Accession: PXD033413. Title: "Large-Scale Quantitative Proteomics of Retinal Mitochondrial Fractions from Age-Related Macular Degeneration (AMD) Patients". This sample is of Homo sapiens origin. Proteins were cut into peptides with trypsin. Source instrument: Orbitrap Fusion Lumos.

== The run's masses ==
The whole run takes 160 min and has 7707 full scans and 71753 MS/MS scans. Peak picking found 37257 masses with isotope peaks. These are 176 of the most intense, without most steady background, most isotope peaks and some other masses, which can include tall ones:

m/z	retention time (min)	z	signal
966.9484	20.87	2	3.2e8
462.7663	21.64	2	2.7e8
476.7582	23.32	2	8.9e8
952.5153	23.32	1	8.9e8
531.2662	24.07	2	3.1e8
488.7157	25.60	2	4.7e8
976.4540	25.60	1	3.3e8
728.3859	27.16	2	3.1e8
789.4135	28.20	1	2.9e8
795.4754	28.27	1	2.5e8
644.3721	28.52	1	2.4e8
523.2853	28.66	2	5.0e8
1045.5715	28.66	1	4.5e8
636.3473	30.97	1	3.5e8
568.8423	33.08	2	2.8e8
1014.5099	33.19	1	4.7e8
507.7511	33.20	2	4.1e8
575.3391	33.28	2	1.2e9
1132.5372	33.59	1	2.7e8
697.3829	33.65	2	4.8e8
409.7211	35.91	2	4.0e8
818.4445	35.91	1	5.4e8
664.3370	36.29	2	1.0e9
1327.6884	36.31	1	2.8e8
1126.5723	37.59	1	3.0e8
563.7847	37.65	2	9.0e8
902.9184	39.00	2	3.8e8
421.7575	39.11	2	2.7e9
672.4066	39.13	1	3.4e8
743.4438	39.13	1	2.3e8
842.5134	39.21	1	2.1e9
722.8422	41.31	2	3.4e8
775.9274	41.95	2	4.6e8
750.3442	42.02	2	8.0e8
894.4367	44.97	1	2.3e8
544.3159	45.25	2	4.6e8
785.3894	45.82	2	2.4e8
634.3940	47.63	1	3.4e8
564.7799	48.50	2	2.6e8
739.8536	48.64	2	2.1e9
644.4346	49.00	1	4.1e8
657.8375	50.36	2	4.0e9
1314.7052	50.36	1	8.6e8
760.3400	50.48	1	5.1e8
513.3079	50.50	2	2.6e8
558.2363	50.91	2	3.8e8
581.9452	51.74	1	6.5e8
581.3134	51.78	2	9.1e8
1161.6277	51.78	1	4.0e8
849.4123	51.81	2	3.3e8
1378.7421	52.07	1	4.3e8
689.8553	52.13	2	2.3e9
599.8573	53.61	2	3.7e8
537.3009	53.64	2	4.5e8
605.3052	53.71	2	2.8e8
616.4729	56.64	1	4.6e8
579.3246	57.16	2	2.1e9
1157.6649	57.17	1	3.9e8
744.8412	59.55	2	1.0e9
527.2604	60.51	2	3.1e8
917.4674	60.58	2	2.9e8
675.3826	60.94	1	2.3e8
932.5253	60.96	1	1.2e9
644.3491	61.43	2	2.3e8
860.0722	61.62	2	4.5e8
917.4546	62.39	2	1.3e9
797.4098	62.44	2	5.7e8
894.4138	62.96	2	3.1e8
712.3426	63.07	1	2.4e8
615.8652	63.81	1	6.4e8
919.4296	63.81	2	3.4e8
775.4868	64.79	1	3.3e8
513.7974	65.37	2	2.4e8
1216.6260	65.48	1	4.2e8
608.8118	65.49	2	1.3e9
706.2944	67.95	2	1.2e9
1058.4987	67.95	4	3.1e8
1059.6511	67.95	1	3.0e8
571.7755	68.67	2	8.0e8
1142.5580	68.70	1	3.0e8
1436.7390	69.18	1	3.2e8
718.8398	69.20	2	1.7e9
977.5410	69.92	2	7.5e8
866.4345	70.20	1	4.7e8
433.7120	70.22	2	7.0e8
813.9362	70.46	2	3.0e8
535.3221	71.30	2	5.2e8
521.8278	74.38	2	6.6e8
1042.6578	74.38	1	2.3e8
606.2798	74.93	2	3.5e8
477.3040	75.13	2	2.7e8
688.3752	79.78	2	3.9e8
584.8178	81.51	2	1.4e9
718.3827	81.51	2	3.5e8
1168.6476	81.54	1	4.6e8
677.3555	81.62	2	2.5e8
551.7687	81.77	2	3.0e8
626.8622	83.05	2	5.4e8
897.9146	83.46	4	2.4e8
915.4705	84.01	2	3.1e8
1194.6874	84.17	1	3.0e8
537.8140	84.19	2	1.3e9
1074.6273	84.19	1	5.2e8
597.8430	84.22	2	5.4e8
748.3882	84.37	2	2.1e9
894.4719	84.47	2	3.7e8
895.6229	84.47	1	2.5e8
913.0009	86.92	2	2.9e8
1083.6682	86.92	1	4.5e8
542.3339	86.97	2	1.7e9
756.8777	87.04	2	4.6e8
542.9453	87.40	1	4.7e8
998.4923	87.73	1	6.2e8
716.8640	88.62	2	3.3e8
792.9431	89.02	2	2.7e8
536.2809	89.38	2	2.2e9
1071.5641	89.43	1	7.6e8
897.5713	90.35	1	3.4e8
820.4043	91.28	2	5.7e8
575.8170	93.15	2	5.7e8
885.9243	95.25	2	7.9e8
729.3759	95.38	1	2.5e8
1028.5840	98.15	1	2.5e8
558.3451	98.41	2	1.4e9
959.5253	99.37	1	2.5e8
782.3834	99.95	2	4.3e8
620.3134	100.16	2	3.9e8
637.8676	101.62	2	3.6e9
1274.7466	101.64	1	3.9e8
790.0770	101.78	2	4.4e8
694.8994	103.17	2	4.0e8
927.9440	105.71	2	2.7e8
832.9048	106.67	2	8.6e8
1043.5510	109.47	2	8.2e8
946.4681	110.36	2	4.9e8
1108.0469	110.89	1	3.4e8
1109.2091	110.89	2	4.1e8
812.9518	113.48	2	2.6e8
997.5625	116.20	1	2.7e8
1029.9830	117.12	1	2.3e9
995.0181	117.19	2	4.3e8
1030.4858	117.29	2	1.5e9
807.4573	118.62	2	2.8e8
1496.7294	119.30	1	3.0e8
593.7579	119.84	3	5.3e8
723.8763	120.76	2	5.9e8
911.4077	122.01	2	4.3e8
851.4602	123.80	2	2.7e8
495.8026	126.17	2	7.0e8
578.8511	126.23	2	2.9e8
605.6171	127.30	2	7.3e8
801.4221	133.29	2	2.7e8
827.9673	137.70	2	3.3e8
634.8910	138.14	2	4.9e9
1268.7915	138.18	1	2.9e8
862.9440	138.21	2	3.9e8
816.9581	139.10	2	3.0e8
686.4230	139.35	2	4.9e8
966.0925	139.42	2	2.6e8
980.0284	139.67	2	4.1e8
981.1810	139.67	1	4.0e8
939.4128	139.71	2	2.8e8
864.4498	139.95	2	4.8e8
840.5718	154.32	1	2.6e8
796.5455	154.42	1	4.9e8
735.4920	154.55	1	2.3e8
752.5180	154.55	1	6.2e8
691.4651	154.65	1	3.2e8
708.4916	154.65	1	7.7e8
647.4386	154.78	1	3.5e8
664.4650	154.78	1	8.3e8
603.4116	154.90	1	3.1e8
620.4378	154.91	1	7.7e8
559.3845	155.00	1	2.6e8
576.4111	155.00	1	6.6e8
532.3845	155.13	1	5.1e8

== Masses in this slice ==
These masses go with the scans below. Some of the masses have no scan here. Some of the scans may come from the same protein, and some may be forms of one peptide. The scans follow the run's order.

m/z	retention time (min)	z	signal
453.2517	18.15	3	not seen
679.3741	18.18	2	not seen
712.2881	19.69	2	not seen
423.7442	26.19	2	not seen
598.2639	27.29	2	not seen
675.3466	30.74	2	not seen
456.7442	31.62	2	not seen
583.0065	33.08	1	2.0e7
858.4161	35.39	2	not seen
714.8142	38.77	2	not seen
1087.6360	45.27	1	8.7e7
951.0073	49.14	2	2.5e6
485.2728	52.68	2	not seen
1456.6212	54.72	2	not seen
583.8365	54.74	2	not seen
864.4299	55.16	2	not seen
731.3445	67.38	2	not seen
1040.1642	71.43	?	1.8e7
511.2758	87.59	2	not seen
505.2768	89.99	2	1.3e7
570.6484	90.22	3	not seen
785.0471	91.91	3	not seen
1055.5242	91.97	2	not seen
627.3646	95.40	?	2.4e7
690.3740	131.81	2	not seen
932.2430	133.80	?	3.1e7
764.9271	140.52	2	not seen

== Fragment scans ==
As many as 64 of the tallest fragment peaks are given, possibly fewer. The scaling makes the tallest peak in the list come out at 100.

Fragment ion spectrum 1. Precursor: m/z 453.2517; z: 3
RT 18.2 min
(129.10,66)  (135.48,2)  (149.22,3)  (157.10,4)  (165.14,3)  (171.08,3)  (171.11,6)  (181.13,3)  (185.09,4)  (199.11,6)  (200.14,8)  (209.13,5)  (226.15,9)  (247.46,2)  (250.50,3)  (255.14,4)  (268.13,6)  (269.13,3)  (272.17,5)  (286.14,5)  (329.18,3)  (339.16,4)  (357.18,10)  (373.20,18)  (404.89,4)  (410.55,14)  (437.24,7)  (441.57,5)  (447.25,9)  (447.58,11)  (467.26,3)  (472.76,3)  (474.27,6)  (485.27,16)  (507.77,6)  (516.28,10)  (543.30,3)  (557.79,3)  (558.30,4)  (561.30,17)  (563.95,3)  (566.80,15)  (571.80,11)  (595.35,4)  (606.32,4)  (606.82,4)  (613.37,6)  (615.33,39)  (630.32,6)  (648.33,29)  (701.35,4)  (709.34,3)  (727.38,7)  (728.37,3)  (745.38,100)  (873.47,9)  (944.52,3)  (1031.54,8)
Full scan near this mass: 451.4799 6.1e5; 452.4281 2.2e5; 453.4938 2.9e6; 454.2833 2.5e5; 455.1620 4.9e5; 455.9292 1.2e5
Match: KPTSAKPSSTTPR
Posterior probability: 99%
Lower-ranked matches: none found
Source protein: Microtubule-associated protein 4 (MAP4, P27816)
Fragment matches: 157.10 (internal-PS-CO); 185.09 (internal-PS); 199.11 (b4-NH3++); 200.14 (internal-AK); 209.13 (b2-NH3); 226.15 (b2); 255.14 (y2-NH3); 268.13 (internal-PTS-H2O); 272.17 (y2); 286.14 (internal-PTS); 357.18 (internal-PTSA); 373.20 (y7++); 410.55 (y12+++); 437.24 (y8++); 447.25 (p-H2O+++); 447.58 (p-NH3+++); 467.26 (b5-H2O); 472.76 (y9++); 474.27 (y4); 485.27 (b5); 516.28 (y10++); 557.79 (y11-H2O++); 558.30 (y11-H2O++ iso1); 561.30 (y5); 566.80 (y11++); 606.32 (y12-H2O++); 606.82 (y12-NH3++); 613.37 (b6); 615.33 (y12++); 630.32 (y6-H2O); 648.33 (y6); 727.38 (y7-H2O); 745.38 (y7); 873.47 (y8); 944.52 (y9); 1031.54 (y10)

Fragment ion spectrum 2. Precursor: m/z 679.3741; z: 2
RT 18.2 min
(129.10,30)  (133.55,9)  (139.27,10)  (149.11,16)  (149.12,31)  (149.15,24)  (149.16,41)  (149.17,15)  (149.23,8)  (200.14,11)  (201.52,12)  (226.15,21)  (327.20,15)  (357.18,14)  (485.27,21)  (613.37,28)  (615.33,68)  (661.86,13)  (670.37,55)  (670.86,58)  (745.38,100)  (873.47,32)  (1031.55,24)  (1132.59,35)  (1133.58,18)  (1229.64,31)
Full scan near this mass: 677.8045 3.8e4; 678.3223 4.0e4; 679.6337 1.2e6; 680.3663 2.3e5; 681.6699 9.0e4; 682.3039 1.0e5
Same neutral mass as scan 1, in a different charge state and at about the same time. Recurring here: scan 1's b2, b5, b6, y7, y8, y10 and y12++.
Match: KPTSAKPSSTTPR
Posterior probability: 90%
Lower-ranked matches: none found
Source protein: Microtubule-associated protein 4 (MAP4, P27816)
Fragment matches: 200.14 (internal-AK); 226.15 (b2); 327.20 (b3); 357.18 (internal-PTSA); 485.27 (b5); 613.37 (b6); 615.33 (y12++); 670.37 (p-H2O++); 670.86 (p-NH3++); 745.38 (y7); 873.47 (y8); 1031.55 (y10); 1132.59 (y11); 1229.64 (y12)

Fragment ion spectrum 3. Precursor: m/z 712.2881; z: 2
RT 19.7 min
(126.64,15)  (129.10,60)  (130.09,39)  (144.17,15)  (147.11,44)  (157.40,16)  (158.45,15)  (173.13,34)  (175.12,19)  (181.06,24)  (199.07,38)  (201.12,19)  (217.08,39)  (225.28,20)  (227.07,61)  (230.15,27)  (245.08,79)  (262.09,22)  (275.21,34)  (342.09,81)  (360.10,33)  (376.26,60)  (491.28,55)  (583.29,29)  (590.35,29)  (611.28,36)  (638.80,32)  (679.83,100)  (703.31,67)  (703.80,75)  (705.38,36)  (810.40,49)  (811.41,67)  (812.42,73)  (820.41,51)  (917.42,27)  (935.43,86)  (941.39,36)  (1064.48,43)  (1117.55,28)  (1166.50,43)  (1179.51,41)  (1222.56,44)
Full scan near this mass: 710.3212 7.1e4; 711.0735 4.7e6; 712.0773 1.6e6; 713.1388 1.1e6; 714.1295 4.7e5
Match: EDDEDDDVDTKK
Posterior probability: 99%
Lower-ranked matches: none found
Source protein: Prothymosin alpha (PTMA, P06454)
Fragment matches: 129.10 (y1-H2O); 130.09 (y1-NH3); 147.11 (y1); 217.08 (a2); 227.07 (b2-H2O); 230.15 (internal-TK); 245.08 (b2); 275.21 (y2); 342.09 (b3-H2O); 360.10 (b3); 376.26 (y3); 491.28 (y4); 590.35 (y5); 705.38 (y6); 820.41 (y7); 917.42 (y8-H2O); 935.43 (y8); 1064.48 (y9); 1179.51 (y10)

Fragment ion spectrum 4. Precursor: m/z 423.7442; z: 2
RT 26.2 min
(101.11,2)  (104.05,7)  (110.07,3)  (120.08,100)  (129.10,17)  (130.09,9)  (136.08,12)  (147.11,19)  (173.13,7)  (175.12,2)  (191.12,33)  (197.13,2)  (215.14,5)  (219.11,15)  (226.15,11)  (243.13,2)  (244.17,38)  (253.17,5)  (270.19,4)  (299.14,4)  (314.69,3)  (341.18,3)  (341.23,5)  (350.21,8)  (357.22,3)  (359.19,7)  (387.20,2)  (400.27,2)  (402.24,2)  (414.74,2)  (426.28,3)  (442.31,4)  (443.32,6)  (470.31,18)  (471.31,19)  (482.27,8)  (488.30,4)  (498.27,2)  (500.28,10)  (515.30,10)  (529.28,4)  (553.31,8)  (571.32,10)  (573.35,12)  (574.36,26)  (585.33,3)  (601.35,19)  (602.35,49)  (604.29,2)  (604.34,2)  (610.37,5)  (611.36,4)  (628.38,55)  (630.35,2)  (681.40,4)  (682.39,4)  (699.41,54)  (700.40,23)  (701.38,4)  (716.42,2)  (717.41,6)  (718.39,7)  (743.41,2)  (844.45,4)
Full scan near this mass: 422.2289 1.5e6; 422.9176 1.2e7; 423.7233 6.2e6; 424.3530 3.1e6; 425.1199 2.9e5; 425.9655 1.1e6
Match: FAIRPDK
Posterior probability: 98%
Lower-ranked matches: none found
Source protein: NADH-cytochrome b5 reductase 3 (CYB5R3, P00387)
Fragment matches: 101.11 (Imm-K); 120.08 (Imm-F); 129.10 (y1-H2O); 130.09 (y1-NH3); 147.11 (y1); 191.12 (a2); 219.11 (b2); 270.19 (internal-IR); 314.69 (y5++); 341.18 (y3-H2O); 341.23 (internal-AIR); 350.21 (y6++); 359.19 (y3); 414.74 (p-H2O++); 482.27 (internal-IRPD); 488.30 (b4); 498.27 (y4-NH3); 515.30 (y4); 610.37 (y5-H2O); 628.38 (y5); 681.40 (y6-H2O); 682.39 (y6-NH3); 699.41 (y6)

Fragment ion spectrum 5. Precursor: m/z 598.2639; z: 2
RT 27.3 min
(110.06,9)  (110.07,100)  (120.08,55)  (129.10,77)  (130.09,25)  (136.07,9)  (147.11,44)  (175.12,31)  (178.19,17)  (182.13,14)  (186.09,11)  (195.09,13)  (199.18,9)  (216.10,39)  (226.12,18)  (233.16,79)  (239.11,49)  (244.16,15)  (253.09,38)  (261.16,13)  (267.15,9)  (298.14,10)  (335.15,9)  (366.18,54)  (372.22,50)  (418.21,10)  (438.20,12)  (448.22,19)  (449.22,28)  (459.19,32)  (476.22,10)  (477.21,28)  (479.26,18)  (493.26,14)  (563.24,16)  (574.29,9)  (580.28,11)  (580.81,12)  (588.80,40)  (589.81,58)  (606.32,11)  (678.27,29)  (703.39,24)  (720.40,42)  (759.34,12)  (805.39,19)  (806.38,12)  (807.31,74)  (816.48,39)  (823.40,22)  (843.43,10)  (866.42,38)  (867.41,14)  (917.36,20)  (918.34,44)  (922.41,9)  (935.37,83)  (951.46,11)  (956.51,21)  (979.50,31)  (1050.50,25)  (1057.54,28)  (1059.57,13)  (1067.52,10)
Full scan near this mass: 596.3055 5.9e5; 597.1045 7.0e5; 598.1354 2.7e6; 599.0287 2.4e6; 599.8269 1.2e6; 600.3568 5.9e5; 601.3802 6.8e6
Match: FLQEDDSADR
Posterior probability: 99%
Lower-ranked matches: none found
Source protein: Anion exchange protein 2 (SLC4A2, P04920)
Fragment matches: 120.08 (Imm-F); 175.12 (y1); 233.16 (a2); 261.16 (b2); 448.22 (y4); 459.19 (y8-H2O++); 563.24 (y5); 678.27 (y6); 807.31 (y7); 917.36 (y8-H2O); 918.34 (y8-NH3); 935.37 (y8)

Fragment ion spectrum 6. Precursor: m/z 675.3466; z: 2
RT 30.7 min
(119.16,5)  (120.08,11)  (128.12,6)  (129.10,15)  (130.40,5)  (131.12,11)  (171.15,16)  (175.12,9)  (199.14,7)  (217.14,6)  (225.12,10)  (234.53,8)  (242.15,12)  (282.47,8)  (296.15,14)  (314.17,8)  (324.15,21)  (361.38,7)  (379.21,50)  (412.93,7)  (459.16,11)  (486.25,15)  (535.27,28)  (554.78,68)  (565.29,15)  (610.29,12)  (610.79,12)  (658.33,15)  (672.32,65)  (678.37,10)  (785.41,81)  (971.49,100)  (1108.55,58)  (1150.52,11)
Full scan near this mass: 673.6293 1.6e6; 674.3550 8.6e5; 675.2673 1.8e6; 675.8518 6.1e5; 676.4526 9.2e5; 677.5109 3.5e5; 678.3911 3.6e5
Match: LQHWIHSC(cam)LR
Posterior probability: 99%
Lower-ranked matches: none found
Source protein: 1-phosphatidylinositol 4,5-bisphosphate phosphodiesterase delta-1 (PLCD1, P51178)
Fragment matches: 175.12 (y1); 225.12 (b2-NH3); 242.15 (b2); 296.15 (internal-HW-CO); 324.15 (internal-HW); 379.21 (b3); 486.25 (y7++); 535.27 (y4); 554.78 (y8++); 565.29 (b4); 610.29 (y9-NH3++); 610.79 (y9-NH3++ iso1); 672.32 (y5); 678.37 (b5); 785.41 (y6); 971.49 (y7); 1108.55 (y8)

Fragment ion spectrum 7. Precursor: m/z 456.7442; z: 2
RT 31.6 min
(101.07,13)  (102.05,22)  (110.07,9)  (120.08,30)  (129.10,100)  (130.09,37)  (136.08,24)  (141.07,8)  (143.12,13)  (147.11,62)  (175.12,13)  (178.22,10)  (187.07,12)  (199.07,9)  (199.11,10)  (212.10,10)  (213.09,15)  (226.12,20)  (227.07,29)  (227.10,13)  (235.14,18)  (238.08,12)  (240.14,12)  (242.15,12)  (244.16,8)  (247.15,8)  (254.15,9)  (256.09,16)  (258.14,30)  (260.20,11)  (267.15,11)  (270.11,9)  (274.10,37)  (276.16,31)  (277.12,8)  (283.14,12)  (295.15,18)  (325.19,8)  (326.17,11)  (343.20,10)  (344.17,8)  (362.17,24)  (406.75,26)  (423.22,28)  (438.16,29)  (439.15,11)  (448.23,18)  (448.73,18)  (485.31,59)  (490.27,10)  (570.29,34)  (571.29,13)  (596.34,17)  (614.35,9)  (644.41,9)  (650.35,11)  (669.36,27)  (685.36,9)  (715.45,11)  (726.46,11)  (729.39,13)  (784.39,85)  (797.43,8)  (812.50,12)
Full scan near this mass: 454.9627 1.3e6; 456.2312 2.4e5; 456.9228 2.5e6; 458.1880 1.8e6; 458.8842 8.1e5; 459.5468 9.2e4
Match: KDVFFEK
Posterior probability: 99%
Lower-ranked matches: none found
Source protein: Guanine nucleotide-binding protein G(t) subunit alpha-1 (GNAT1, P11488)
Fragment matches: 102.05 (Imm-E); 120.08 (Imm-F); 129.10 (y1-H2O); 130.09 (y1-NH3); 147.11 (y1); 226.12 (b2-H2O); 227.10 (b2-NH3); 258.14 (y2-H2O); 276.16 (y2); 325.19 (b3-H2O); 326.17 (b3-NH3); 343.20 (b3); 362.17 (internal-DVF); 423.22 (y3); 448.23 (p-NH3++); 448.73 (p-NH3++ iso1); 490.27 (b4); 570.29 (y4); 669.36 (y5); 784.39 (y6)

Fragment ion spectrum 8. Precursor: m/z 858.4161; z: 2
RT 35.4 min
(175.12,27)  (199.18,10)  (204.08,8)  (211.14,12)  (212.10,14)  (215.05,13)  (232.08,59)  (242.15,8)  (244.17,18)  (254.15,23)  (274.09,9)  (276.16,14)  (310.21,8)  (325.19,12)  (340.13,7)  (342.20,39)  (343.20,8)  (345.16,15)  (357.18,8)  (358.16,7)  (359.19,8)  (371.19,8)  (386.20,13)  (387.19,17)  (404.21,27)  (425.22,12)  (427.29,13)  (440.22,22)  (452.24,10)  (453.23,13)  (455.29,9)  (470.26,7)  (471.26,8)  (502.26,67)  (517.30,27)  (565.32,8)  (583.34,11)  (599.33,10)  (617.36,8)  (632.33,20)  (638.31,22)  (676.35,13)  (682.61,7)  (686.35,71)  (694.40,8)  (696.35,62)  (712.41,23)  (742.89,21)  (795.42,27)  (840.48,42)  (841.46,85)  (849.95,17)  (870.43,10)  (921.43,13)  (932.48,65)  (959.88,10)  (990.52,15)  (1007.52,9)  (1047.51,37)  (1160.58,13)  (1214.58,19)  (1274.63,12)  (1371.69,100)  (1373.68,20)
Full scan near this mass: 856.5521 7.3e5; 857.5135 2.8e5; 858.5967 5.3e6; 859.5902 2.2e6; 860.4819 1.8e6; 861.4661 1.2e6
Match: AC(cam)LPNLDHVGHPTER
Posterior probability: 99%
Lower-ranked matches: none found
Source protein: NADH-cytochrome b5 reductase 3 (CYB5R3, P00387)
Fragment matches: 175.12 (y1); 204.08 (a2); 211.14 (internal-LP); 212.10 (internal-PN); 232.08 (b2); 325.19 (internal-LPN); 345.16 (b3); 440.22 (internal-PNLD); 502.26 (y4); 676.35 (internal-PNLDHV); 686.35 (y12++); 696.35 (y6); 742.89 (y13++); 795.42 (y7); 921.43 (b8); 932.48 (y8); 1047.51 (y9); 1160.58 (y10); 1214.58 (b11); 1274.63 (y11); 1371.69 (y12)

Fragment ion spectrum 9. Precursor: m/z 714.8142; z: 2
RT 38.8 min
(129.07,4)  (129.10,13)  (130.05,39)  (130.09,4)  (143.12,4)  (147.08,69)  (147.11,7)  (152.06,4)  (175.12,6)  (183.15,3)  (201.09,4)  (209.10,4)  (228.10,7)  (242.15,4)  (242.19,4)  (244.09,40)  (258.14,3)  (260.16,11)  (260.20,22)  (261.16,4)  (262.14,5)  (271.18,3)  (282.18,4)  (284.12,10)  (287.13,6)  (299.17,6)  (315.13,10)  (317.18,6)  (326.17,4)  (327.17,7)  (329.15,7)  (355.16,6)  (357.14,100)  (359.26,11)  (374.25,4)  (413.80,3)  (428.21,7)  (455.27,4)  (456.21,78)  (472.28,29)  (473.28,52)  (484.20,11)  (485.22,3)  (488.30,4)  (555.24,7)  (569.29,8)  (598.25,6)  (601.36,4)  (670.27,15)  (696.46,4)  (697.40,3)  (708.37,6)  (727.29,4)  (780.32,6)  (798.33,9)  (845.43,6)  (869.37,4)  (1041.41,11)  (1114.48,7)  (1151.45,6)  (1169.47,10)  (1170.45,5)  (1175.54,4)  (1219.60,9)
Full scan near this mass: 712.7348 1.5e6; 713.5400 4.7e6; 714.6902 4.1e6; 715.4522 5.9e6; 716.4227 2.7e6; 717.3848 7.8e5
Match: AGDAPGEAEADGAGLQ
Posterior probability: 99%
Lower-ranked matches: none found
Source protein: Monocarboxylate transporter 3 (SLC16A8, O95907)
Fragment matches: 129.07 (b2); 130.05 (y1-NH3); 147.08 (y1); 242.15 (y2-H2O); 244.09 (b3); 260.16 (y2); 284.12 (internal-DAP); 287.13 (a4); 299.17 (y3-H2O); 315.13 (b4); 317.18 (y3); 355.16 (internal-APGE); 428.21 (y5-NH3); 484.20 (internal-PGEAE); 555.24 (internal-PGEAEA); 598.25 (b7); 780.32 (b9-H2O); 798.33 (b9); 1041.41 (b12); 1151.45 (b14-H2O); 1169.47 (b14)

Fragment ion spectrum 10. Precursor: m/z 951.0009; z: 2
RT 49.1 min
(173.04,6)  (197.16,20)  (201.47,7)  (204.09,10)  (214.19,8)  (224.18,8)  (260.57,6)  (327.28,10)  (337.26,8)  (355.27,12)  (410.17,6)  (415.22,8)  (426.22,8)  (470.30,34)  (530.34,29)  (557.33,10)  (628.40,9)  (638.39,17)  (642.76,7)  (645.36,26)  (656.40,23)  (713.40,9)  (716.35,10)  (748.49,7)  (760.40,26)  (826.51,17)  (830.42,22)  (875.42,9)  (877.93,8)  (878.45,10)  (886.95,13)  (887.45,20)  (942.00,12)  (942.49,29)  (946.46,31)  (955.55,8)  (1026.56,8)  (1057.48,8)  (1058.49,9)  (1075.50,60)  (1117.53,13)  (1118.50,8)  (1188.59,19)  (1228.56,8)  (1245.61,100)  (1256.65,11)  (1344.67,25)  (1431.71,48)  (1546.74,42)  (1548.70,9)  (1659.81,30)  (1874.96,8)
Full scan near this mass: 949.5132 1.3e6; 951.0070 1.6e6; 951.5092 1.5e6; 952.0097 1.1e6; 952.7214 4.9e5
Match: KILDSVGIEADDDRLNK
Posterior probability: 99%
Lower-ranked matches: none found
Source protein: Large ribosomal subunit protein P2 (RPLP2, P05387)
Fragment matches: 214.19 (a2); 224.18 (b2-H2O); 327.28 (a3); 337.26 (b3-H2O); 355.27 (b3); 415.22 (internal-LDSV); 470.30 (b4); 530.34 (y4); 557.33 (b5); 628.40 (a6); 638.39 (b6-H2O); 645.36 (y5); 656.40 (b6); 716.35 (y13++); 760.40 (y6); 826.51 (b8); 830.42 (y15++); 875.42 (y7); 878.45 (y16-NH3++); 886.95 (y16++); 887.45 (y16++ iso1); 942.00 (p-H2O++); 942.49 (p-NH3++); 946.46 (y8); 955.55 (b9); 1057.48 (y9-H2O); 1058.49 (y9-NH3); 1075.50 (y9); 1188.59 (y10); 1228.56 (y11-NH3); 1245.61 (y11); 1256.65 (b12); 1344.67 (y12); 1431.71 (y13); 1546.74 (y14); 1659.81 (y15)

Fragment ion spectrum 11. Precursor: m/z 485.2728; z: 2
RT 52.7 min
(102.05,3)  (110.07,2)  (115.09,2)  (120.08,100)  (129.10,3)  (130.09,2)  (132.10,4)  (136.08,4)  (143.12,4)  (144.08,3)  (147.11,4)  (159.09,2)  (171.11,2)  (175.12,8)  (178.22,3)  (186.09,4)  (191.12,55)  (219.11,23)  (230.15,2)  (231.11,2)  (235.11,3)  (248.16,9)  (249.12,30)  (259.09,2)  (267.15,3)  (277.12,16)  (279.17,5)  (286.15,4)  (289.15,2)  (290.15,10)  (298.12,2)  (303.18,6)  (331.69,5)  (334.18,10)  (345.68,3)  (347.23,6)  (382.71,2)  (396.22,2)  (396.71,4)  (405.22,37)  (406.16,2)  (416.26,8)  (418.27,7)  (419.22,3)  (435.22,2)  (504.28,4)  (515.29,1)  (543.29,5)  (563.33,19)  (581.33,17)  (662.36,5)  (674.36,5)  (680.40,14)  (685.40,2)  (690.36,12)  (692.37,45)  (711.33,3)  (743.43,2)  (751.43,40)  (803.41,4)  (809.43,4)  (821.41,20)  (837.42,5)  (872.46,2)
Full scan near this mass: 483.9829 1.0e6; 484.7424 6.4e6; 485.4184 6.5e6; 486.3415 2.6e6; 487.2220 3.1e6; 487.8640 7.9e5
Match: AFAVYAVTK
Posterior probability: 99%
Lower-ranked matches: none found
Source protein: Monocarboxylate transporter 3 (SLC16A8, O95907)
Fragment matches: 120.08 (Imm-F); 129.10 (y1-H2O); 130.09 (y1-NH3); 136.08 (Imm-Y); 143.12 (internal-AV-CO); 147.11 (y1); 171.11 (internal-AV); 191.12 (a2); 219.11 (b2); 230.15 (y2-H2O); 235.11 (internal-YA); 248.16 (y2); 290.15 (b3); 334.18 (internal-AVY); 347.23 (y3); 418.27 (y4); 435.22 (internal-YAVT); 581.33 (y5); 680.40 (y6); 751.43 (y7)
Likely also present: FEEFLQR [z=2] - 175.12 (y1); 277.12 (b2); 303.18 (y2); 406.16 (b3); 416.26 (y3); 563.33 (y4); 692.37 (y5); 821.41 (y6)

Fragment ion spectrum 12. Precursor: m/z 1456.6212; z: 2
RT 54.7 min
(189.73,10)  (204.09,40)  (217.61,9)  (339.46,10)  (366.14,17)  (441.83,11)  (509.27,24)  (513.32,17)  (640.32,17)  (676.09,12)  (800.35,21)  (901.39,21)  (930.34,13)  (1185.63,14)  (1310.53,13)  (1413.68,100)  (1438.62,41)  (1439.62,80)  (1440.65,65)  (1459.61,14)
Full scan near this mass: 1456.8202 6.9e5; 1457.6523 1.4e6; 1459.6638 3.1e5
Match: no confident match

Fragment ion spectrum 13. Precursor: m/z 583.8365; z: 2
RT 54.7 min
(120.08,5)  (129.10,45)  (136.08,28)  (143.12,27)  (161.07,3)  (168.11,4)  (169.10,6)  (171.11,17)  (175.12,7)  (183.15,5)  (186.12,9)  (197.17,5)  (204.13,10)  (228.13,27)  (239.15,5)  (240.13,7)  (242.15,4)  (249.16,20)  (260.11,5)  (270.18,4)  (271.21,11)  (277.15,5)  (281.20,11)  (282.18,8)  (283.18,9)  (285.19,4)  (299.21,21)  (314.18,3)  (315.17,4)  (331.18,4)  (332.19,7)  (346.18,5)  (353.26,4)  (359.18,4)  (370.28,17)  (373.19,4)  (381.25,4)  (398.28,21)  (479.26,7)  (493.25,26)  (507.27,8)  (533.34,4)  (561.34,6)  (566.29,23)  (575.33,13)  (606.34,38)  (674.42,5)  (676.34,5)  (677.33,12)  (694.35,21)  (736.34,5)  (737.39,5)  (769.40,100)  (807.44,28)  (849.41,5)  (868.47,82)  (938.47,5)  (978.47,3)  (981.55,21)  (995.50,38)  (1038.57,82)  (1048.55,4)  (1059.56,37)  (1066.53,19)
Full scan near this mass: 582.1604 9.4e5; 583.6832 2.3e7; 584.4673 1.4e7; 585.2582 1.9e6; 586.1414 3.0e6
Match: KGIVYIFNGR
Posterior probability: 99%
Lower-ranked matches: none found
Source protein: Integrin alpha-V (ITGAV, P06756)
Fragment matches: 120.08 (Imm-F); 136.08 (Imm-Y); 168.11 (b2-H2O); 169.10 (b2-NH3); 175.12 (y1); 186.12 (b2); 249.16 (internal-YI-CO); 270.18 (internal-GIV); 271.21 (a3); 277.15 (internal-YI); 281.20 (b3-H2O); 282.18 (b3-NH3); 299.21 (b3); 346.18 (y3); 370.28 (a4); 381.25 (b4-NH3); 398.28 (b4); 493.25 (y4); 533.34 (a5); 561.34 (b5); 575.33 (p-NH3++); 606.34 (y5); 674.42 (b6); 769.40 (y6); 868.47 (y7); 981.55 (y8); 1038.57 (y9)
Likely also present: VAGMLQSFQGK [z=2] - 171.11 (b2); 204.13 (y2); 228.13 (b3); 332.19 (y3); 359.18 (b4); 479.26 (y4); 566.29 (y5); 694.35 (y6); 807.44 (y7); 938.47 (y8); 995.50 (y9); 1066.53 (y10)

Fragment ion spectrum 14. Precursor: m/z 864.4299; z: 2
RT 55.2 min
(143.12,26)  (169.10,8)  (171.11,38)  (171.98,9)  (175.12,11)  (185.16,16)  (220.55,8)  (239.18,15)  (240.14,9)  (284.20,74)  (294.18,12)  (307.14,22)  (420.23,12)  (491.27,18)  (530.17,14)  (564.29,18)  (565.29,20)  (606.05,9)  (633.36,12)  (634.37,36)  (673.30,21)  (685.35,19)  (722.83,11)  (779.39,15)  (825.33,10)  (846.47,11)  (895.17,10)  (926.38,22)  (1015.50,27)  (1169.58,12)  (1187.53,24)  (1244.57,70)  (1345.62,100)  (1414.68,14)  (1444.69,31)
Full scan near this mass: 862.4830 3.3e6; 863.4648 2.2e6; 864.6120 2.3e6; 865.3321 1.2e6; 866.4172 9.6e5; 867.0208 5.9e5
Match: AVLVTGGDC(cam)GLGHALC(cam)K
Posterior probability: 99%
Lower-ranked matches: none found
Source protein: 17-beta-hydroxysteroid dehydrogenase type 2 (HSD17B2, P37059)
Fragment matches: 143.12 (a2); 171.11 (b2); 284.20 (b3); 307.14 (y2); 420.23 (y3); 491.27 (y4); 673.30 (y13++); 685.35 (y6); 722.83 (y14++); 779.39 (y15++); 1015.50 (y9); 1187.53 (y11); 1244.57 (y12); 1345.62 (y13); 1444.69 (y14)

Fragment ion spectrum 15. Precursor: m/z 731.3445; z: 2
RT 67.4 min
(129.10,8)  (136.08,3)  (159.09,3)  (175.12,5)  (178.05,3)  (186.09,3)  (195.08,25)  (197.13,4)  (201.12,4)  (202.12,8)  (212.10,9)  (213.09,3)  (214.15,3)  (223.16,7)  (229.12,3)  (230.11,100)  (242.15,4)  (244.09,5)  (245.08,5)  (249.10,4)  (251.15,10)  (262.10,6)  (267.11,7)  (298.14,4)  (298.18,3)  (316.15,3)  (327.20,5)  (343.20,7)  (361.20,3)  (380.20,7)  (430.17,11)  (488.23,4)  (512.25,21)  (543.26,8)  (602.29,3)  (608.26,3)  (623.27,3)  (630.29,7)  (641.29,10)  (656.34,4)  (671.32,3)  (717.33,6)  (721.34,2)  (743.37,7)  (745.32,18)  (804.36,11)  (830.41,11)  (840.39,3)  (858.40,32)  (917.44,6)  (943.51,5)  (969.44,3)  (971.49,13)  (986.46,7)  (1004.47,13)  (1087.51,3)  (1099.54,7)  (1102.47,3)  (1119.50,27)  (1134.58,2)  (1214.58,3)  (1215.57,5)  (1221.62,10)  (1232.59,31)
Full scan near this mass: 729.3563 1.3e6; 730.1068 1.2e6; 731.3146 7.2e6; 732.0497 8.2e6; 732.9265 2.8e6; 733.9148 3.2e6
Match: TQIDSLYEHIQD
Posterior probability: 99%
Lower-ranked matches: none found
Source protein: Long-chain-fatty-acid--CoA ligase 5 (ACSL5, Q9ULC5)
Fragment matches: 136.08 (Imm-Y); 201.12 (internal-SL); 202.12 (a2); 212.10 (b2-H2O); 213.09 (b2-NH3); 223.16 (internal-HI-CO); 229.12 (internal-ID); 230.11 (b2); 242.15 (internal-QI); 244.09 (y2-H2O); 245.08 (y2-NH3); 249.10 (internal-EH-H2O); 251.15 (internal-HI); 262.10 (y2); 267.11 (internal-EH); 298.14 (internal-IDS-H2O); 316.15 (internal-IDS); 343.20 (b3); 380.20 (internal-EHI); 430.17 (internal-YEH); 512.25 (y4); 543.26 (internal-LYEH); 623.27 (y5-H2O); 641.29 (y5); 804.36 (y6); 917.44 (y7); 986.46 (y8-H2O); 1004.47 (y8); 1087.51 (b9); 1102.47 (y9-NH3); 1119.50 (y9); 1214.58 (y10-H2O); 1215.57 (y10-NH3); 1232.59 (y10)

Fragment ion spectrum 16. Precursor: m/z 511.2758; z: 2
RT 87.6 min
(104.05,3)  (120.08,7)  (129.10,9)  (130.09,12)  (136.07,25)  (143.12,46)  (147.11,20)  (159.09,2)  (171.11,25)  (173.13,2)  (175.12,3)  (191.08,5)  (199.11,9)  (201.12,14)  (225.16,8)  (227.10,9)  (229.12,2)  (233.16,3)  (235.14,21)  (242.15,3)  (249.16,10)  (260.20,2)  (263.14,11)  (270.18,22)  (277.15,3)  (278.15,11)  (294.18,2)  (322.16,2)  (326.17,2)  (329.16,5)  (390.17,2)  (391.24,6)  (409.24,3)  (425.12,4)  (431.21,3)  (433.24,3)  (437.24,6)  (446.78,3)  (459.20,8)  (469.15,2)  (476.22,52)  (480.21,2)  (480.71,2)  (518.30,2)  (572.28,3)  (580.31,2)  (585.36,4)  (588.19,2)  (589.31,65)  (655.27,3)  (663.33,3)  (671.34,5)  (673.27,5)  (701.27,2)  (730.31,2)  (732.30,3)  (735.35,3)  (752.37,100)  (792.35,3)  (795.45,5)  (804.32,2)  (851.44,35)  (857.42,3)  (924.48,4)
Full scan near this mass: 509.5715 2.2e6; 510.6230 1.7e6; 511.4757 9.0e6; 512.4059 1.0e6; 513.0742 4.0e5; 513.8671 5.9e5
Match: GIVYIFN(-nh3)GR
Posterior probability: 70%
Lower-ranked matches: none found
Source protein: Integrin alpha-V (ITGAV, P06756), if the peptide is right
Fragment matches: 120.08 (Imm-F); 136.07 (Imm-Y); 143.12 (a2); 171.11 (b2); 175.12 (y1); 235.14 (internal-VY-CO); 249.16 (internal-YI-CO); 263.14 (internal-VY); 270.18 (b3); 277.15 (internal-YI); 329.16 (y3); 433.24 (b4); 459.20 (y4-NH3); 476.22 (y4); 572.28 (y5-NH3); 589.31 (y5); 735.35 (y6-NH3); 752.37 (y6); 851.44 (y7)

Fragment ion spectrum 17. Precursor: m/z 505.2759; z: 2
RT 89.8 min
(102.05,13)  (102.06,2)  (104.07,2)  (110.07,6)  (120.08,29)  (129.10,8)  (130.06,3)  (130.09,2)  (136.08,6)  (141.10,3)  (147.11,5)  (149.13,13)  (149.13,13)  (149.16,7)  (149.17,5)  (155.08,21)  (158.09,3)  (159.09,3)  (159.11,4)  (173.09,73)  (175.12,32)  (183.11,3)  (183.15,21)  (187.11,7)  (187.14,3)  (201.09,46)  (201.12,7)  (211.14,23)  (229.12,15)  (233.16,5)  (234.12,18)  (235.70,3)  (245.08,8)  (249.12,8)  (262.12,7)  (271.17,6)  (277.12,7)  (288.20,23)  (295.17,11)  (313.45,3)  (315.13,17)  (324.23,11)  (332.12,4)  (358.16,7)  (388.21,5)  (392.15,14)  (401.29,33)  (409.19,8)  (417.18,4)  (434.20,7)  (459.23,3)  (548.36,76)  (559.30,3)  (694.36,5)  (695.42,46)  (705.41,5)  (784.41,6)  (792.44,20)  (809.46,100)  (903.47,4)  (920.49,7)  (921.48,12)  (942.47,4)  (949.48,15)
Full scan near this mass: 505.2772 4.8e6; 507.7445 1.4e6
Match: AENFFILR
Posterior probability: 99%
Lower-ranked matches: none found
Source protein: Actin-related protein 2/3 complex subunit 4 (ARPC4, P59998)
Fragment matches: 102.05 (Imm-E); 120.08 (Imm-F); 158.09 (y1-NH3); 173.09 (a2); 175.12 (y1); 201.09 (b2); 234.12 (internal-NF-CO); 262.12 (internal-NF); 271.17 (y2-NH3); 288.20 (y2); 315.13 (b3); 401.29 (y3); 409.19 (internal-NFF); 548.36 (y4); 695.42 (y5); 792.44 (y6-NH3); 809.46 (y6); 920.49 (y7-H2O); 921.48 (y7-NH3)

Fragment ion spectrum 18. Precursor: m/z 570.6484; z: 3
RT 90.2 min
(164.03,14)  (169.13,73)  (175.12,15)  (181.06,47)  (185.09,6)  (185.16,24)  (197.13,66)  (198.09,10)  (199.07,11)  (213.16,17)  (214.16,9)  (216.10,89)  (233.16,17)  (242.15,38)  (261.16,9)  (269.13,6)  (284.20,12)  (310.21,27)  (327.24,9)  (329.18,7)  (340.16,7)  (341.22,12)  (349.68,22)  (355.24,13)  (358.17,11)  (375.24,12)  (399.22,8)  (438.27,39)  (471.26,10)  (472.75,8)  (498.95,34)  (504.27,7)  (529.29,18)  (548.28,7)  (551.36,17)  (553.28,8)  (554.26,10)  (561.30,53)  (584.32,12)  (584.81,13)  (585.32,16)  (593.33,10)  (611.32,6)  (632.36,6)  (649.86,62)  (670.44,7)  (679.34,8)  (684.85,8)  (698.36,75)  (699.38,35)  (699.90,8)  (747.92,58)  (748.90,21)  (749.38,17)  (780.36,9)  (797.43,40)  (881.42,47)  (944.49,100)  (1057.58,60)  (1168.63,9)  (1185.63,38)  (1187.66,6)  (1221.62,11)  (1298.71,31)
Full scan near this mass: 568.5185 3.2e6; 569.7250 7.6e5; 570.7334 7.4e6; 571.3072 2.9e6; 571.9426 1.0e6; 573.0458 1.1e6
Match: SQPVLQIFVHGESLR
Posterior probability: 99%
Lower-ranked matches: none found
Source protein: Long-chain-fatty-acid--CoA ligase 5 (ACSL5, Q9ULC5)
Fragment matches: 169.13 (internal-PV-CO); 175.12 (y1); 185.16 (internal-VL-CO); 197.13 (internal-PV); 198.09 (b2-H2O); 199.07 (b2-NH3); 213.16 (internal-VL); 214.16 (internal-LQ-CO); 216.10 (b2); 233.16 (internal-IF-CO); 242.15 (internal-LQ); 261.16 (internal-IF); 310.21 (internal-PVL); 341.22 (internal-VLQ); 349.68 (y6++); 355.24 (internal-LQI); 375.24 (y3); 399.22 (y7++); 438.27 (internal-QPVL); 472.75 (y8++); 498.95 (y13+++); 504.27 (y4); 529.29 (y9++); 551.36 (internal-PVLQI); 561.30 (y5); 584.32 (y10-H2O++); 584.81 (y10-NH3++); 585.32 (y10-NH3++ iso1); 593.33 (y10++); 649.86 (y11++); 698.36 (y6); 747.92 (y13++); 797.43 (y7); 944.49 (y8); 1057.58 (y9); 1185.63 (y10); 1298.71 (y11)

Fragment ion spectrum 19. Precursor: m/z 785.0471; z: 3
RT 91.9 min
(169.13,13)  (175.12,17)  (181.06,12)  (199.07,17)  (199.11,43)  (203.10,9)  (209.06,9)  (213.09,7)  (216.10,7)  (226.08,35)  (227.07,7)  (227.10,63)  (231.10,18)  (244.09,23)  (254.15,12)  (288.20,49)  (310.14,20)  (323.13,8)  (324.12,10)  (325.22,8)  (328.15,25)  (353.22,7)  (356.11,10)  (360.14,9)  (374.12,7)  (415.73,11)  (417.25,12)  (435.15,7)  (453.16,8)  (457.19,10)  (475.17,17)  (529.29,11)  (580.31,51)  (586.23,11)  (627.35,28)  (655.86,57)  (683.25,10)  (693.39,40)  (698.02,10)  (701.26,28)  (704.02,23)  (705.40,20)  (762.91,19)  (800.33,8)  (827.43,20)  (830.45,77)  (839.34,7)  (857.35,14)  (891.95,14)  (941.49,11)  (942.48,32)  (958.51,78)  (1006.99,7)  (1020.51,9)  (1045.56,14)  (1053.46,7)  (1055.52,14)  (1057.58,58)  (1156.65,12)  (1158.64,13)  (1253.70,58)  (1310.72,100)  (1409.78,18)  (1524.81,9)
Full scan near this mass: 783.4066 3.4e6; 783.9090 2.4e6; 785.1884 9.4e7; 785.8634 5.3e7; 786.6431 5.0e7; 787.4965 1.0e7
Match: ENPETEEDVGPVVQHIYELR
Posterior probability: 99%
Lower-ranked matches: none found
Source protein: Integrin alpha-V (ITGAV, P06756)
Fragment matches: 175.12 (y1); 199.11 (internal-PE-CO); 203.10 (internal-ET-CO); 213.09 (internal-ET-H2O); 216.10 (a2); 226.08 (b2-H2O); 227.07 (b2-NH3); 227.10 (internal-PE); 231.10 (internal-ET); 244.09 (b2); 254.15 (internal-VGP); 288.20 (y2); 310.14 (internal-PET-H2O); 323.13 (b3-H2O); 324.12 (b3-NH3); 328.15 (internal-PET); 353.22 (internal-VGPV); 356.11 (internal-EED-H2O); 360.14 (internal-ETE); 374.12 (internal-EED); 415.73 (y6++); 417.25 (y3); 453.16 (b4-NH3); 457.19 (internal-PETE); 475.17 (internal-TEED); 529.29 (y8++); 580.31 (y4); 586.23 (internal-PETEE); 627.35 (y10++); 655.86 (y11++); 683.25 (b6-NH3); 693.39 (y5); 701.26 (internal-PETEED); 704.02 (y18+++); 705.40 (y12++); 762.91 (y13++); 827.43 (y14++); 830.45 (y6); 891.95 (y15++); 941.49 (y7-NH3); 942.48 (y16++); 958.51 (y7); 1006.99 (y17++); 1055.52 (y18++); 1057.58 (y8); 1156.65 (y9); 1253.70 (y10); 1310.72 (y11); 1409.78 (y12); 1524.81 (y13)

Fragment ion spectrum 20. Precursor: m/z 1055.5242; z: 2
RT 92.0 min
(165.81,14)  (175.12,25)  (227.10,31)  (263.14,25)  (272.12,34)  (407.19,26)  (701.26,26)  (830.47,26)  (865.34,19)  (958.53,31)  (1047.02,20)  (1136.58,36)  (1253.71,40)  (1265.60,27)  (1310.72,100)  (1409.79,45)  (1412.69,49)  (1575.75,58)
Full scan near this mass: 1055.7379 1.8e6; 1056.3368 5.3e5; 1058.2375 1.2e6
Compared with scan 19, this peptide measures about 243.09 Da lighter. The peaks in common include scan 19's y1, y6, y10, y11 and y12.
Match: PETEEDVGPVVQHIYELR
Posterior probability: 90%
Lower-ranked matches: none found
Source protein: Integrin alpha-V (ITGAV, P06756)
Fragment matches: 175.12 (y1); 227.10 (b2); 272.12 (internal-DVG); 701.26 (b6); 830.47 (y6); 1047.02 (p-NH3++); 1253.71 (y10); 1310.72 (y11); 1409.79 (y12)

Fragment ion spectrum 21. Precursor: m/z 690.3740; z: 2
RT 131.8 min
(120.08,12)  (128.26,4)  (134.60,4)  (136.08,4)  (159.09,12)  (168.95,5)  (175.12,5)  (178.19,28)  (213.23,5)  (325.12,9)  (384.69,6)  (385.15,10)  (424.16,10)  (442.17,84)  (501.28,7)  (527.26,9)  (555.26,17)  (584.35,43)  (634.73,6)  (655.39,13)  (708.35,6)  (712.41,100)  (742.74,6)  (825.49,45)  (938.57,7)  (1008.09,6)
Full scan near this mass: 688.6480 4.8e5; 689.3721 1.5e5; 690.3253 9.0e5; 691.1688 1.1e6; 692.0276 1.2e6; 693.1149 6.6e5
Match: (pyro)-QSWGLLGAPIQAR
Posterior probability: 99%
Lower-ranked matches: none found
Source protein: Coiled-coil domain-containing protein 22 (CCDC22, O60826)
Fragment matches: 159.09 (Imm-W); 175.12 (y1); 385.15 (b3); 424.16 (b4-H2O); 442.17 (b4); 527.26 (a5); 555.26 (b5); 584.35 (y5); 655.39 (y6); 712.41 (y7); 825.49 (y8)

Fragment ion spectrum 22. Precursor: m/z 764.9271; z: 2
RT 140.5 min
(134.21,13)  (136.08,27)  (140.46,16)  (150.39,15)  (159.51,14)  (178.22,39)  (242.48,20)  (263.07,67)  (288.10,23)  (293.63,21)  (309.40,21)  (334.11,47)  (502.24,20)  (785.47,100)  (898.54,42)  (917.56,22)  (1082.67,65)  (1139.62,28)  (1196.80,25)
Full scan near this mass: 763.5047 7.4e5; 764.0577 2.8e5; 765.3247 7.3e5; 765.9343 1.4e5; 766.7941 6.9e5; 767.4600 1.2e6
Match: M(ox)DALALLGGLVNVAR
Posterior probability: 90%
Lower-ranked matches: none found
Source protein: Progestin and adipoQ receptor family member 4 (PAQR4, Q8N4S7)
Fragment matches: 263.07 (b2); 334.11 (b3); 785.47 (y8); 898.54 (y9); 1082.67 (y11)

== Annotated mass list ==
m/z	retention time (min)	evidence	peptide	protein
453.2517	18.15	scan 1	KPTSAKPSSTTPR	MAP4
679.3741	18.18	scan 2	KPTSAKPSSTTPR	MAP4
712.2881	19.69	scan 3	EDDEDDDVDTKK	PTMA
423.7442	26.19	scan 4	FAIRPDK	CYB5R3
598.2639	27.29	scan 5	FLQEDDSADR	SLC4A2
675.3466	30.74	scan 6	LQHWIHSC(cam)LR	PLCD1
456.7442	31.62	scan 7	KDVFFEK	GNAT1
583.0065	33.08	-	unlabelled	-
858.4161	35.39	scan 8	AC(cam)LPNLDHVGHPTER	CYB5R3
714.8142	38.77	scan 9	AGDAPGEAEADGAGLQ	SLC16A8
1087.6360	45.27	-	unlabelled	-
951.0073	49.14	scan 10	KILDSVGIEADDDRLNK	RPLP2
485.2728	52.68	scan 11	AFAVYAVTK	SLC16A8
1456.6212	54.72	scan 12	unlabelled	-
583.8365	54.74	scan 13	KGIVYIFNGR	ITGAV
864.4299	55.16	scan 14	AVLVTGGDC(cam)GLGHALC(cam)K	HSD17B2
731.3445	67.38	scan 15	TQIDSLYEHIQD	ACSL5
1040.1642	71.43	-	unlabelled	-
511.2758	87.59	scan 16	GIVYIFN(-nh3)GR (uncertain)	ITGAV, if the peptide is right
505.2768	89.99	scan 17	AENFFILR	ARPC4
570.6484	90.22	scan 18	SQPVLQIFVHGESLR	ACSL5
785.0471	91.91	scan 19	ENPETEEDVGPVVQHIYELR	ITGAV
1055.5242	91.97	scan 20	PETEEDVGPVVQHIYELR	ITGAV
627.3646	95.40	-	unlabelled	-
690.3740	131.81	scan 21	(pyro)-QSWGLLGAPIQAR	CCDC22
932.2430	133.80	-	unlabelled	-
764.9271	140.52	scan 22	M(ox)DALALLGGLVNVAR	PAQR4

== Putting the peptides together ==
- Scans 4 and 8: 2 peptides of NADH-cytochrome b5 reductase 3 (CYB5R3, P00387). These scans cover residues 157-163 and 283-297 of its 301 residues.
- Scans 9 and 11: 2 peptides of Monocarboxylate transporter 3 (SLC16A8, O95907). These scans cover residues 213-228 and 252-260 of its 504 residues.
- Scans 13, 19 and 20: 3 peptides of Integrin alpha-V (ITGAV, P06756). These scans cover residues 400-409 and 794-813 of its 1048 residues. Scan 16 may belong here too.
- Scans 15 and 18: 2 peptides of Long-chain-fatty-acid--CoA ligase 5 (ACSL5, Q9ULC5). These scans cover residues 565-579 and 672-683 of its 683 residues.